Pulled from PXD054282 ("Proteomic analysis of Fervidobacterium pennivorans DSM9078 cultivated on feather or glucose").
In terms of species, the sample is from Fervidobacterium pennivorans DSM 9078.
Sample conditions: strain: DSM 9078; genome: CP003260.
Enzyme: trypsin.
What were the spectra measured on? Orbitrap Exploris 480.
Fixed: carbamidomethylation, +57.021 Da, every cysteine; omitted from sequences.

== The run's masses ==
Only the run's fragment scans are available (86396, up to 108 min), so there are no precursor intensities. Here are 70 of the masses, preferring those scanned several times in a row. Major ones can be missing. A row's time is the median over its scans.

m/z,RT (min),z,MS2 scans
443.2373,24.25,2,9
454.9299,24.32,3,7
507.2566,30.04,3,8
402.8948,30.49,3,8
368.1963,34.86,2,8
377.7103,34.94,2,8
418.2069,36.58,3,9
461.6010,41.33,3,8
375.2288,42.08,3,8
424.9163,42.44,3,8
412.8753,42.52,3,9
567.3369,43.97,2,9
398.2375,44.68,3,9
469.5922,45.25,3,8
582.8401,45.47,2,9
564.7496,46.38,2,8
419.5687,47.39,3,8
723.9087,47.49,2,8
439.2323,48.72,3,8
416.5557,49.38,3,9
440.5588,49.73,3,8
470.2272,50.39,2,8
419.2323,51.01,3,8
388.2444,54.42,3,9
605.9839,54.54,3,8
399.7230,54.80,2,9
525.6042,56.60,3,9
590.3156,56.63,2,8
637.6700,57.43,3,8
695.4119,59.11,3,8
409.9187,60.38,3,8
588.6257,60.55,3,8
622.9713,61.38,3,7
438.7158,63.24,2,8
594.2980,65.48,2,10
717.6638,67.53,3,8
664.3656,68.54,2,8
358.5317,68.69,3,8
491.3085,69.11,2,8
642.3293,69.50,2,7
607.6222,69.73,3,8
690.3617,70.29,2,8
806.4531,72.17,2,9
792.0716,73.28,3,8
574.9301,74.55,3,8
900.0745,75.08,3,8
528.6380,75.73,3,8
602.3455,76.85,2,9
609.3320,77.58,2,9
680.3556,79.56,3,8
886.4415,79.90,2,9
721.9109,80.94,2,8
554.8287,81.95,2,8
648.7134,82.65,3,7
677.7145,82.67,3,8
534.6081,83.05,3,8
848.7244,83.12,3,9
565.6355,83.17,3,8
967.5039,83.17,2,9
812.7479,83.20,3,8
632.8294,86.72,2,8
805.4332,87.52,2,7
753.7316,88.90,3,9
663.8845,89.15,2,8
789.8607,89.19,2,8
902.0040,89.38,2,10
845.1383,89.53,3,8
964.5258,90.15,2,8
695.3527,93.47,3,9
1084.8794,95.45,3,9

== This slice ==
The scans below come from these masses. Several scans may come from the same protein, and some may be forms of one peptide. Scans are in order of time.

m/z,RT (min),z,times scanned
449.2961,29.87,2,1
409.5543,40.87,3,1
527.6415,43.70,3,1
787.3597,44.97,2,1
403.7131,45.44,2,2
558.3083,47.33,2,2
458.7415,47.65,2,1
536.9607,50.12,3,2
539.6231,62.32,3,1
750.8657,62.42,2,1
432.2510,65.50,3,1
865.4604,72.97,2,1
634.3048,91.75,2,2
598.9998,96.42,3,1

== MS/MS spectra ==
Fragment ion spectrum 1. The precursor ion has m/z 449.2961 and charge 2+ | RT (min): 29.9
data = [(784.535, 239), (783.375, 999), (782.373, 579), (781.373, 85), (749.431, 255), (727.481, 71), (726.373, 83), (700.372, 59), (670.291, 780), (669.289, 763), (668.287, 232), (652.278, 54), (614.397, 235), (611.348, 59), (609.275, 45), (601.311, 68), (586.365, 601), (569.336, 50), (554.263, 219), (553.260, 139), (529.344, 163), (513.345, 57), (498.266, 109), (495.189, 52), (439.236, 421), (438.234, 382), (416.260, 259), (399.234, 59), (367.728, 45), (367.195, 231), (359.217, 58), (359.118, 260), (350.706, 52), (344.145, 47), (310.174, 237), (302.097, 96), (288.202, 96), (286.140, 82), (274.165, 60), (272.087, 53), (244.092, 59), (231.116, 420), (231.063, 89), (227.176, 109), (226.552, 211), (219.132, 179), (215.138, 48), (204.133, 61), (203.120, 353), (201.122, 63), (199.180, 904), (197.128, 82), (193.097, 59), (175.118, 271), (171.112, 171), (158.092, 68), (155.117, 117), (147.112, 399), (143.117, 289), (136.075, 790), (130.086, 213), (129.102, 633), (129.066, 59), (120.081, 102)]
Fragment assignments: 147.112 = y1 +K | 513.345 = y4 +IRP | 614.397 = y5 +T | 727.481 = y6 +I | 171.112 = b2 +IG | 129.102 = y1-H2O | 130.086 = y1-NH3 | 367.728 = b7-NH3^2 | 143.117 = a2
Possible identities:
1. IGITIRPK	0.65
2. something unlisted	0.35
From: Pentulose/hexulose kinase (Ferpe_0137, H9U9U9), if the peptide is right
Probably co-isolated: KKLTQYGLQLR (3+, m/z 449.94): 175.118 = y1 | 288.202 = y2 | 416.260 = y3 | 529.344 = y4 | 586.365 = y5 | 749.431 = y6

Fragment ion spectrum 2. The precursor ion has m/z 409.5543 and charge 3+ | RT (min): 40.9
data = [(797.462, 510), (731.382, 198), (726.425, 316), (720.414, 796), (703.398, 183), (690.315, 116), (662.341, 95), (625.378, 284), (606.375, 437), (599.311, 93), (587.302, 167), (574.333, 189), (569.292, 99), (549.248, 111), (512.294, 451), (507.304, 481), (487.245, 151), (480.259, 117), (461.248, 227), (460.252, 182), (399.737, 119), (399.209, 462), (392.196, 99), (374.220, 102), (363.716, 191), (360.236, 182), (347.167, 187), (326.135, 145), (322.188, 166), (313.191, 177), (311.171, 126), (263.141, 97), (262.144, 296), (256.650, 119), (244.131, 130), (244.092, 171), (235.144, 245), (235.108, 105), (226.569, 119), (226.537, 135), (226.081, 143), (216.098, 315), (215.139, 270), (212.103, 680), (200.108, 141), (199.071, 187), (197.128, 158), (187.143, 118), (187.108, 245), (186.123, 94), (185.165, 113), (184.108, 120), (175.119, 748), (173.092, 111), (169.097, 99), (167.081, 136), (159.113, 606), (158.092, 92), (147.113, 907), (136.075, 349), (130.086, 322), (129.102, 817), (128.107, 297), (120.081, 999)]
Fragment assignments: 175.119 = y1 +R | 399.209 = y3 +HS | 200.108 = y3^2 | 512.294 = y4 +L | 256.650 = y4^2 | 625.378 = y5 +L | 313.191 = y5^2 | 726.425 = y6 +T | 363.716 = y6^2 | 797.462 = y7 +A | 244.092 = b2 +NE | 158.092 = y1-NH3 | 226.081 = b2-H2O | 216.098 = a2
Possible identities:
1. NESVATLLHSR	0.99
From: Pentulose/hexulose kinase (Ferpe_0137, H9U9U9)

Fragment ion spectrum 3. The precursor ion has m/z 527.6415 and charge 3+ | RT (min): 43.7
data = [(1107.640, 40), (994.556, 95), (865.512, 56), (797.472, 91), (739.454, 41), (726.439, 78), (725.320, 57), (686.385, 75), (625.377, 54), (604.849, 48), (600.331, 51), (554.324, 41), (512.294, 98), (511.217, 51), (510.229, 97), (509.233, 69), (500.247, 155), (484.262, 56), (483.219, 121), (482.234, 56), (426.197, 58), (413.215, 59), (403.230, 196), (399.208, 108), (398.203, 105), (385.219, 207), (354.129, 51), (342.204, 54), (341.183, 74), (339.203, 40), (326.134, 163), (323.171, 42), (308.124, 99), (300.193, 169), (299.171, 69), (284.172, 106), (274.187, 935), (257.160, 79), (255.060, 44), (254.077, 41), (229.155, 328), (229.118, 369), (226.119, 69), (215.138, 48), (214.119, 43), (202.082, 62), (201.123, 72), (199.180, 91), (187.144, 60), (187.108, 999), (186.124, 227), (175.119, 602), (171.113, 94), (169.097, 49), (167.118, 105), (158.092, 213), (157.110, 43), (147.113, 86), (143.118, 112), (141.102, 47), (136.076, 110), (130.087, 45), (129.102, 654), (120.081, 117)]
Against scan 2, the neutral mass is about 354.26 Da heavier. Recurring here: that scan's y1, y3, y4, y5, y6 and y7.
Fragment assignments: 175.119 = y1 +R | 399.208 = y3 +HS | 512.294 = y4 +L | 625.377 = y5 +L | 726.439 = y6 +T | 797.472 = y7 +A | 158.092 = y1-NH3 | 199.180 = a2
Possible identities:
1. ILKNESVATLLHSR	0.90
From: Pentulose/hexulose kinase (Ferpe_0137, H9U9U9)

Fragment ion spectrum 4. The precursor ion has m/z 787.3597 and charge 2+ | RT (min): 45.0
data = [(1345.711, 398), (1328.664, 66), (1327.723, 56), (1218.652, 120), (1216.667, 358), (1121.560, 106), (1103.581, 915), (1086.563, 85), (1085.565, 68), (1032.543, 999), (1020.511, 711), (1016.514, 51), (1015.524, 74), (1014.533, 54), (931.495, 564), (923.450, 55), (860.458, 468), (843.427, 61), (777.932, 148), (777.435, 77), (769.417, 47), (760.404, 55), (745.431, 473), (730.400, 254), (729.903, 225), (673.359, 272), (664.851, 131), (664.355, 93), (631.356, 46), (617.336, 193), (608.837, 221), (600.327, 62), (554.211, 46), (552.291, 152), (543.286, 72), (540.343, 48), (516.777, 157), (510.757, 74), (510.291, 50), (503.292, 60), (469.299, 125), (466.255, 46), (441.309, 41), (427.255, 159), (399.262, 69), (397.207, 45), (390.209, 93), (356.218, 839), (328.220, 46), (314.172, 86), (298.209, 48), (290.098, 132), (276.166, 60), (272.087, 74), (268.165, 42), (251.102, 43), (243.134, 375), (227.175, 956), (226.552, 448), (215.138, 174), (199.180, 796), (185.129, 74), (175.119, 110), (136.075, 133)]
Fragment assignments: 175.119 = y1 +R | 503.292 = y4 +TLN | 631.356 = y5 +Q | 760.404 = y6 +E | 923.450 = y7 +Y | 1020.511 = y8 +P | 510.757 = y8^2 | 1121.560 = y9 +T | 290.098 = b3 +SSD | 554.211 = b5 +YT | 272.087 = b3-H2O | 136.075 = imm. Y
Possible identities:
1. SSDYTPYEQTLNR	0.90
From: Pentulose/hexulose kinase (Ferpe_0137, H9U9U9)

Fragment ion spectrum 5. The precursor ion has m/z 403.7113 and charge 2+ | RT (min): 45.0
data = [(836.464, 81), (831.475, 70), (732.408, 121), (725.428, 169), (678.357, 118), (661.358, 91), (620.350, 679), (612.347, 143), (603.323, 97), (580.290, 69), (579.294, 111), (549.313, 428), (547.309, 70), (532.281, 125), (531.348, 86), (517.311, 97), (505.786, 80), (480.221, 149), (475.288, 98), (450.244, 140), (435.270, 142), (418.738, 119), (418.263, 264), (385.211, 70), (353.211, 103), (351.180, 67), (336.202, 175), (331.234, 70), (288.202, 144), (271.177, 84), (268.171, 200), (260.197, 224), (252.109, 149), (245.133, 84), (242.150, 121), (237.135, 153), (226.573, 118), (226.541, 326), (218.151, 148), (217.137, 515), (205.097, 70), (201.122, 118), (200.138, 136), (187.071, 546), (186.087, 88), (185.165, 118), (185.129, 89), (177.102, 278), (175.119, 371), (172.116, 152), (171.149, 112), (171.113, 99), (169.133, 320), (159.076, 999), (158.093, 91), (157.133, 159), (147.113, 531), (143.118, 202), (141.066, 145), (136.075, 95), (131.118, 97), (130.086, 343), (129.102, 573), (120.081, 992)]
Fragment assignments: 175.119 = y1 +R | 288.202 = y2 +L | 435.270 = y3 +F | 549.313 = y4 +N | 620.350 = y5 +A | 187.071 = b2 +DA | 158.093 = y1-NH3 | 271.177 = y2-NH3 | 532.281 = y4-NH3 | 603.323 = y5-NH3 | 159.076 = a2 | 120.081 = imm. F
Possible identities:
1. DAANFLR	0.99
From: Pentulose/hexulose kinase (Ferpe_0137, H9U9U9)

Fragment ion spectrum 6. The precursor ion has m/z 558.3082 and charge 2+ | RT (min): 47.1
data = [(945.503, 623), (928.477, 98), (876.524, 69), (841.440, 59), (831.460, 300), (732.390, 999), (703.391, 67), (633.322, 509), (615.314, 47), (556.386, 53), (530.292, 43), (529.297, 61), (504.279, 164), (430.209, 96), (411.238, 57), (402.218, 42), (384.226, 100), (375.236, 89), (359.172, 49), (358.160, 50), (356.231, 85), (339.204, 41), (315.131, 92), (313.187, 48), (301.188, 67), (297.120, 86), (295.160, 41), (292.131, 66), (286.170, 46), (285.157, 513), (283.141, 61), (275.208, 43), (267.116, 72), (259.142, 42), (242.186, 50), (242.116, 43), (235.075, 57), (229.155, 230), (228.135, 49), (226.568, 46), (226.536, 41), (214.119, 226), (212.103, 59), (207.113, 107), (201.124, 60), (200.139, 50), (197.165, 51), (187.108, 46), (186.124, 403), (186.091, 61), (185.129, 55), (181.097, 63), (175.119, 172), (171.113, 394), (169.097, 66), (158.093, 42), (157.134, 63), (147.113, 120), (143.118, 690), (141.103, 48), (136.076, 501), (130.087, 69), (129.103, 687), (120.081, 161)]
Fragment assignments: 175.119 = y1 +R | 375.236 = y3 +VT | 504.279 = y4 +E | 633.322 = y5 +E | 732.390 = y6 +V | 831.460 = y7 +V | 945.503 = y8 +N | 171.113 = b2 +AV | 285.157 = b3 +N | 384.226 = b4 +V | 158.093 = y1-NH3 | 259.142 = y2-NH3 | 615.314 = y5-H2O | 928.477 = y8-NH3 | 143.118 = a2 | 356.231 = a4 | 186.124 = VN-CO internal | 201.124 = VT internal | 214.119 = VN internal | 313.187 = VNV internal | 358.160 = VEE internal
Possible identities:
1. AVNVVEEVTR	0.99
From: Pentulose/hexulose kinase (Ferpe_0137, H9U9U9)

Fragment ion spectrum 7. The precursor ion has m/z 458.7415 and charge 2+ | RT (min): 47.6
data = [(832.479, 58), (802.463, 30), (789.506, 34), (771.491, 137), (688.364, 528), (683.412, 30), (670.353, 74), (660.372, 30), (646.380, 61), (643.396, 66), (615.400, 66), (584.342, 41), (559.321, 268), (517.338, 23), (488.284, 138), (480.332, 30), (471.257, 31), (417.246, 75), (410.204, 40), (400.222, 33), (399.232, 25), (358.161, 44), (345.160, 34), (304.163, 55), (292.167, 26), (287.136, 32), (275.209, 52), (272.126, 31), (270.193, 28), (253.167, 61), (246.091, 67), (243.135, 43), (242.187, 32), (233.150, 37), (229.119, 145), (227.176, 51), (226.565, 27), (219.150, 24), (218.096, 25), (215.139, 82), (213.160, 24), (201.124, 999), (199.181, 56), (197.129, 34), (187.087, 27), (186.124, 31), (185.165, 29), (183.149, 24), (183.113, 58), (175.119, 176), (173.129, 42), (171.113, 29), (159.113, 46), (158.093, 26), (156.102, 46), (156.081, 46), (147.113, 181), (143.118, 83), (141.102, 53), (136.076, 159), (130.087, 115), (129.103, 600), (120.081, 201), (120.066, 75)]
Fragment assignments: 175.119 = y1 +R | 304.163 = y2 +E | 417.246 = y3 +L | 488.284 = y4 +A | 559.321 = y5 +A | 688.364 = y6 +E | 229.119 = b2 +DI | 358.161 = b3 +E | 158.093 = y1-NH3 | 287.136 = y2-NH3 | 399.232 = y3-H2O | 400.222 = y3-NH3 | 471.257 = y4-NH3 | 670.353 = y6-H2O | 201.124 = a2 | 215.139 = IE-CO internal | 243.135 = IE internal | 272.126 = EAA internal
Possible identities:
1. DIEAALER	0.99
From: Pentulose/hexulose kinase (Ferpe_0137, H9U9U9)

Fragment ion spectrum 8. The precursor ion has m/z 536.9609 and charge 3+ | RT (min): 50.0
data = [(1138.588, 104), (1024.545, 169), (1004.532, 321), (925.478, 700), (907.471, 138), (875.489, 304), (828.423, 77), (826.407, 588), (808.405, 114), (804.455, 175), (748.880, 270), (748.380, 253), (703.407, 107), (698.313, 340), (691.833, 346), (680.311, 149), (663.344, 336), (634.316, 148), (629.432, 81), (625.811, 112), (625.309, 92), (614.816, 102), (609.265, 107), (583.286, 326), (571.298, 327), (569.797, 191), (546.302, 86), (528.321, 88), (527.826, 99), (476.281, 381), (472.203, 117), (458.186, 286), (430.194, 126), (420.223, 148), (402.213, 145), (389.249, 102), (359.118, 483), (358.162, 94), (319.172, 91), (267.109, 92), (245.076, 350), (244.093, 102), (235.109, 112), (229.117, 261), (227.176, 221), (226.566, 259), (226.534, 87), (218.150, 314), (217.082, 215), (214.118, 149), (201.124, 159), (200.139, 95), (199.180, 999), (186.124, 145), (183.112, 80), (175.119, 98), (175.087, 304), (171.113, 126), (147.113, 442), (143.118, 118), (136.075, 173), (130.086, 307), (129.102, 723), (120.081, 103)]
Fragment assignments: 175.119 = y1 +R | 389.249 = y3 +LT | 476.281 = y4 +S | 703.407 = y6 +NI | 804.455 = y7 +T | 875.489 = y8 +A | 1004.532 = y9 +E | 571.298 = y10^2 +H | 614.816 = y11^2 +S | 663.344 = y12^2 +P | 171.113 = b2 +LG | 186.124 = y3-H2O^2 | 143.118 = a2
Possible identities:
1. LGIPSHEATNISLTR	0.99
From: Flippase-like domain-containing protein (Ferpe_0606, H9UB43)

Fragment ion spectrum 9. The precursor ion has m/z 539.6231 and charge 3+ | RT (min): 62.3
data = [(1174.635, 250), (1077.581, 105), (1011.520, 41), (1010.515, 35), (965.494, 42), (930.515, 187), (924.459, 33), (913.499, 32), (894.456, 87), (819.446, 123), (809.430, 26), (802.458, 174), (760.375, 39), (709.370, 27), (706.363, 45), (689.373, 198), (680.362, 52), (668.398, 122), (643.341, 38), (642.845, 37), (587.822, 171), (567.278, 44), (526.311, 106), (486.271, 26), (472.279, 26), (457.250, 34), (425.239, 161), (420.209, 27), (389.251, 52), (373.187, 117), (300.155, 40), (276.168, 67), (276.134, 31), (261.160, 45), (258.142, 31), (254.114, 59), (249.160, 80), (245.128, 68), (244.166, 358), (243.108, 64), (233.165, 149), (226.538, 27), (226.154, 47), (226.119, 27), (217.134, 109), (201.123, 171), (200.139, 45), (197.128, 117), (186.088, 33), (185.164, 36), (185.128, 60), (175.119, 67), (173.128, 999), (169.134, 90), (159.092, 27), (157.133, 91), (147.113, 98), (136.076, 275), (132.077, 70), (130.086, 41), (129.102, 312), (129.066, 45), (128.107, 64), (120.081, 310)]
Fragment assignments: 175.119 = y1 +R | 276.168 = y2 +T | 389.251 = y3 +L | 526.311 = y4 +H | 689.373 = y5 +Y | 802.458 = y6 +I | 930.515 = y7 +Q | 1077.581 = y8 +F | 1174.635 = y9 +P | 587.822 = y9^2 | 680.362 = y11^2 +GQ | 201.123 = b2 +SI | 258.142 = b3 +G | 457.250 = y7-NH3^2 | 642.845 = y10-H2O^2 | 643.341 = y10-NH3^2 | 173.128 = a2 | 186.088 = GQ internal | 217.134 = PF-CO internal | 226.119 = QP internal | 243.108 = GGQ internal | 245.128 = PF internal | 276.134 = FQ internal | 373.187 = QPF internal | 486.271 = PFQI internal | 120.081 = imm. F | 136.076 = imm. Y
Possible identities:
1. SIGGQPFQIYHLTR	0.99
From: Flippase-like domain-containing protein (Ferpe_0606, H9UB43)

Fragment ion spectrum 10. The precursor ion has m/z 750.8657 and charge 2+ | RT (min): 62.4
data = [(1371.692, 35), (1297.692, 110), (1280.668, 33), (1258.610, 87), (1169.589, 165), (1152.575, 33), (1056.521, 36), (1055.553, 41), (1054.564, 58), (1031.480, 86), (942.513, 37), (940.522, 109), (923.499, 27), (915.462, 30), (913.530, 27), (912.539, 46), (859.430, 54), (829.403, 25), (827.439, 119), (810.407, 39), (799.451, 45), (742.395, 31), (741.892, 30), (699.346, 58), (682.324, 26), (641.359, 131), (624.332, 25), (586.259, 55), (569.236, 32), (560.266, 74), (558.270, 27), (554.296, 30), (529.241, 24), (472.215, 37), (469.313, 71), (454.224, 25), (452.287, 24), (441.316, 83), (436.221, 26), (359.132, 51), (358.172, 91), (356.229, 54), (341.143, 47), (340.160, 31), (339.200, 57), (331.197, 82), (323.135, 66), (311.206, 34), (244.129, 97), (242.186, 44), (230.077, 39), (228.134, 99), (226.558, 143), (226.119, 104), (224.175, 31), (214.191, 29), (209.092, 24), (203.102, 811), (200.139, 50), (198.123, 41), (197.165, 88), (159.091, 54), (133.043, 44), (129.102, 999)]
Fragment assignments: 554.296 = y4 | 915.462 = y7 +PTY | 586.259 = b6 | 129.102 = y1-H2O | 558.270 = a6 | 133.043 = imm. C(cam)
Possible identities:
1. TGCPVAPTYPFYK	0.60
2. something unlisted	0.40
From: Pentulose/hexulose kinase (Ferpe_0137, H9U9U9), if the peptide is right

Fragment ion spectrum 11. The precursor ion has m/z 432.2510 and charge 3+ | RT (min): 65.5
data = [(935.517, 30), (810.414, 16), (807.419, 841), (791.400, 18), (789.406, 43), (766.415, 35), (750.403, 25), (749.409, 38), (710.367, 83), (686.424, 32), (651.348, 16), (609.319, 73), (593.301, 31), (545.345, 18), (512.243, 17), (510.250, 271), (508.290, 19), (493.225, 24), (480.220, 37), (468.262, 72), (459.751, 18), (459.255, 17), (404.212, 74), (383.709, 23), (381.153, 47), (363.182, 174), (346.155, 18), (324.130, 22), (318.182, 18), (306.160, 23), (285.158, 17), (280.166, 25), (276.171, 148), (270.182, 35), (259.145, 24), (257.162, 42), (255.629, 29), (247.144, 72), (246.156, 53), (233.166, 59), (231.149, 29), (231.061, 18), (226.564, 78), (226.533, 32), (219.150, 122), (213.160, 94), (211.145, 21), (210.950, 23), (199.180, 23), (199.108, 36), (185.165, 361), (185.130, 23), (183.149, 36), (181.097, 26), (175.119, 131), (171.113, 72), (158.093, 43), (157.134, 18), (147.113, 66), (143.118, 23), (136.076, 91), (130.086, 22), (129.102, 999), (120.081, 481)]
Fragment assignments: 175.119 = y1 +R | 306.160 = y2 +M | 363.182 = y3 +G | 510.250 = y4 +F | 255.629 = y4^2 | 609.319 = y5 +V | 710.367 = y6 +T | 807.419 = y7 +P | 404.212 = y7^2 | 935.517 = y8 +K | 468.262 = y8^2 | 213.160 = b2 +VL | 686.424 = b6 | 158.093 = y1-NH3 | 346.155 = y3-NH3 | 493.225 = y4-NH3 | 789.406 = y7-H2O | 459.255 = y8-H2O^2 | 459.751 = y8-NH3^2 | 185.165 = a2 | 171.113 = PT-CO internal | 181.097 = PT-H2O internal | 199.108 = PT internal | 219.150 = VF-CO internal | 247.144 = VF internal | 276.171 = FK internal | 120.081 = imm. F
Possible identities:
1. VLFKPTVFGMR	0.99
From: Pentulose/hexulose kinase (Ferpe_0137, H9U9U9)

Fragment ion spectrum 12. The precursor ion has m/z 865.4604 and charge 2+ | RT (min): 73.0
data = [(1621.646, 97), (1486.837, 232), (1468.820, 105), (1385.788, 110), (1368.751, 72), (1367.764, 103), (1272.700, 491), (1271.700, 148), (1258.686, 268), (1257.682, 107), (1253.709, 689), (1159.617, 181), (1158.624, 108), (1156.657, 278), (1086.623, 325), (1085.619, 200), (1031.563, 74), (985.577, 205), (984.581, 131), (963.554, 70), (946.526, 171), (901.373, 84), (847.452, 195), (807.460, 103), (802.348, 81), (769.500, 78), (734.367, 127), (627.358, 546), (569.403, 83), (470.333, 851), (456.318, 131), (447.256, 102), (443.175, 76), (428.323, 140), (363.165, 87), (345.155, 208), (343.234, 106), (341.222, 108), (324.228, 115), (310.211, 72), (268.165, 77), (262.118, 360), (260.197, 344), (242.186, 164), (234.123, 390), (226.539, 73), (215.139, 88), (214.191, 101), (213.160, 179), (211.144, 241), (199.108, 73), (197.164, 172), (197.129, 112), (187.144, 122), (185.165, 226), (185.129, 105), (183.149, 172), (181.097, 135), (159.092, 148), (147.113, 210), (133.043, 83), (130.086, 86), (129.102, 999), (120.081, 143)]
Fragment assignments: nothing assigned
Possible identities: no confident match

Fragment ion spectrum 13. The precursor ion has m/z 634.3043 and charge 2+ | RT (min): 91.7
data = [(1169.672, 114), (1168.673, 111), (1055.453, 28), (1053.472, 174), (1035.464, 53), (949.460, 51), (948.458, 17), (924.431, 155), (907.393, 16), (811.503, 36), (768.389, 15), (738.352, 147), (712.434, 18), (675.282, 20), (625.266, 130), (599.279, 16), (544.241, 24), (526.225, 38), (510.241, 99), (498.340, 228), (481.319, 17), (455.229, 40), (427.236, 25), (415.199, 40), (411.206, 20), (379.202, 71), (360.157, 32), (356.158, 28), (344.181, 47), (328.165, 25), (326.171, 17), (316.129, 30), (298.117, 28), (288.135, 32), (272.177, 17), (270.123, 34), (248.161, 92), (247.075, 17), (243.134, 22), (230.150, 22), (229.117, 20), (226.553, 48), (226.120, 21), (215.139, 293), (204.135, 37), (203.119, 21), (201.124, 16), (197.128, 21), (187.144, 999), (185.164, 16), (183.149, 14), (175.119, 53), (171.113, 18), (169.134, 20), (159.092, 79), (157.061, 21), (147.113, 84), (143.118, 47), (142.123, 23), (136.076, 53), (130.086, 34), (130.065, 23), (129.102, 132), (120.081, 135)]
Fragment assignments: 147.113 = y1 +K | 248.161 = y2 +T | 379.202 = y3 +M | 510.241 = y4 +M | 625.266 = y5 +D | 738.352 = y6 +L | 924.431 = y7 +W | 1053.472 = y8 +E | 215.139 = b2 +TL | 344.181 = b3 +E | 129.102 = y1-H2O | 130.086 = y1-NH3 | 230.150 = y2-H2O | 1035.464 = y8-H2O | 197.128 = b2-H2O | 326.171 = b3-H2O | 187.144 = a2 | 201.124 = LD-CO internal | 229.117 = LD internal | 243.134 = LE internal | 247.075 = DM internal | 288.135 = EW-CO internal | 298.117 = EW-H2O internal | 316.129 = EW internal | 360.157 = LDM internal | 415.199 = WLD internal | 544.241 = EWLD internal | 159.092 = imm. W
Possible identities:
1. TLEWLDMMTK	0.99
From: Flippase-like domain-containing protein (Ferpe_0606, H9UB43)

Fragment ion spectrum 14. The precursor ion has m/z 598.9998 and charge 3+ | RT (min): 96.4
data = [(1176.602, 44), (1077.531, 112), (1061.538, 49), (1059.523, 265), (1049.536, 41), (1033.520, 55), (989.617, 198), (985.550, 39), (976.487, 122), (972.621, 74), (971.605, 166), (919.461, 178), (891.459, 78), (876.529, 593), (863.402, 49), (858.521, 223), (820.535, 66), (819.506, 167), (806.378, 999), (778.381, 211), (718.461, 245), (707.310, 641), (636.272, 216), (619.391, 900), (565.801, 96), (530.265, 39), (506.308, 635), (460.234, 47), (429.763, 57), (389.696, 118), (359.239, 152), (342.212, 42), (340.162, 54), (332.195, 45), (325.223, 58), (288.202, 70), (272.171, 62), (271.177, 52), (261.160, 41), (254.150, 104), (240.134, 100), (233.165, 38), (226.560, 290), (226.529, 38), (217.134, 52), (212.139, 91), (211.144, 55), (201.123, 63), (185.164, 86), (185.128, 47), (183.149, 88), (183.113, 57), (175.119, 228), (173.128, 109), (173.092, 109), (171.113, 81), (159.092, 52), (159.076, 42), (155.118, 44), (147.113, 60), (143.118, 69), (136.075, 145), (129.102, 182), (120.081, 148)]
Fragment assignments: 175.119 = y1 +R | 288.202 = y2 +L | 359.239 = y3 +A | 506.308 = y4 +F | 619.391 = y5 +L | 718.461 = y6 +V | 819.506 = y7 +T | 876.529 = y8 +G | 989.617 = y9 +L | 636.272 = b5 | 707.310 = b6 +A | 806.378 = b7 +V | 919.461 = b8 +L | 460.234 = b8^2 | 976.487 = b9 +G | 1077.531 = b10 +T | 1176.602 = b11 +V | 271.177 = y2-NH3 | 342.212 = y3-NH3 | 858.521 = y8-H2O | 429.763 = y8-H2O^2 | 971.605 = y9-H2O | 1059.523 = b10-H2O | 530.265 = b10-H2O^2 | 778.381 = a7 | 1049.536 = a10 | 143.118 = AV-CO internal | 159.076 = GT internal | 171.113 = AV internal | 173.128 = TV-CO internal | 183.113 = TV-H2O internal | 185.128 = AL internal | 201.123 = TV internal | 233.165 = LF-CO internal | 261.160 = LF internal | 332.195 = LFA internal | 120.081 = imm. F | 136.075 = imm. Y
Possible identities:
1. SNRYDAVLGTVLFALR	0.99
From: Pentulose/hexulose kinase (Ferpe_0137, H9U9U9)

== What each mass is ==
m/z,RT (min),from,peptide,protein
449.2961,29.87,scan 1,IGITIRPK (uncertain),"Pentulose/hexulose kinase (H9U9U9), if the peptide is right"
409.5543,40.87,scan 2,NESVATLLHSR,Pentulose/hexulose kinase (H9U9U9)
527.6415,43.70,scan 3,ILKNESVATLLHSR,Pentulose/hexulose kinase (H9U9U9)
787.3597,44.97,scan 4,SSDYTPYEQTLNR,Pentulose/hexulose kinase (H9U9U9)
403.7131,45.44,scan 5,DAANFLR,Pentulose/hexulose kinase (H9U9U9)
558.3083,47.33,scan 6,AVNVVEEVTR,Pentulose/hexulose kinase (H9U9U9)
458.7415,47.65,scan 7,DIEAALER,Pentulose/hexulose kinase (H9U9U9)
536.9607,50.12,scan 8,LGIPSHEATNISLTR,Flippase-like domain-containing protein (H9UB43)
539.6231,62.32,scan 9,SIGGQPFQIYHLTR,Flippase-like domain-containing protein (H9UB43)
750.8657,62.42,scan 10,TGCPVAPTYPFYK (uncertain),"Pentulose/hexulose kinase (H9U9U9), if the peptide is right"
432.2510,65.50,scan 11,VLFKPTVFGMR,Pentulose/hexulose kinase (H9U9U9)
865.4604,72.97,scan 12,unlabelled,-
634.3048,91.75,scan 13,TLEWLDMMTK,Flippase-like domain-containing protein (H9UB43)
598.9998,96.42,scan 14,SNRYDAVLGTVLFALR,Pentulose/hexulose kinase (H9U9U9)

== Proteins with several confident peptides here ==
- Scans 2, 3, 4, 5, 6, 7, 11 and 14: 8 peptides of Pentulose/hexulose kinase (Ferpe_0137, H9U9U9). These scans cover residues 51-58, 62-68, 116-129, 323-335, 351-361, 400-409 and 446-461 of its 516 residues. Scans 1 and 10 may belong here too.
- Scans 8, 9 and 13: 3 peptides of Flippase-like domain-containing protein (Ferpe_0606, H9UB43). These scans cover residues 96-124 and 203-212 of its 354 residues.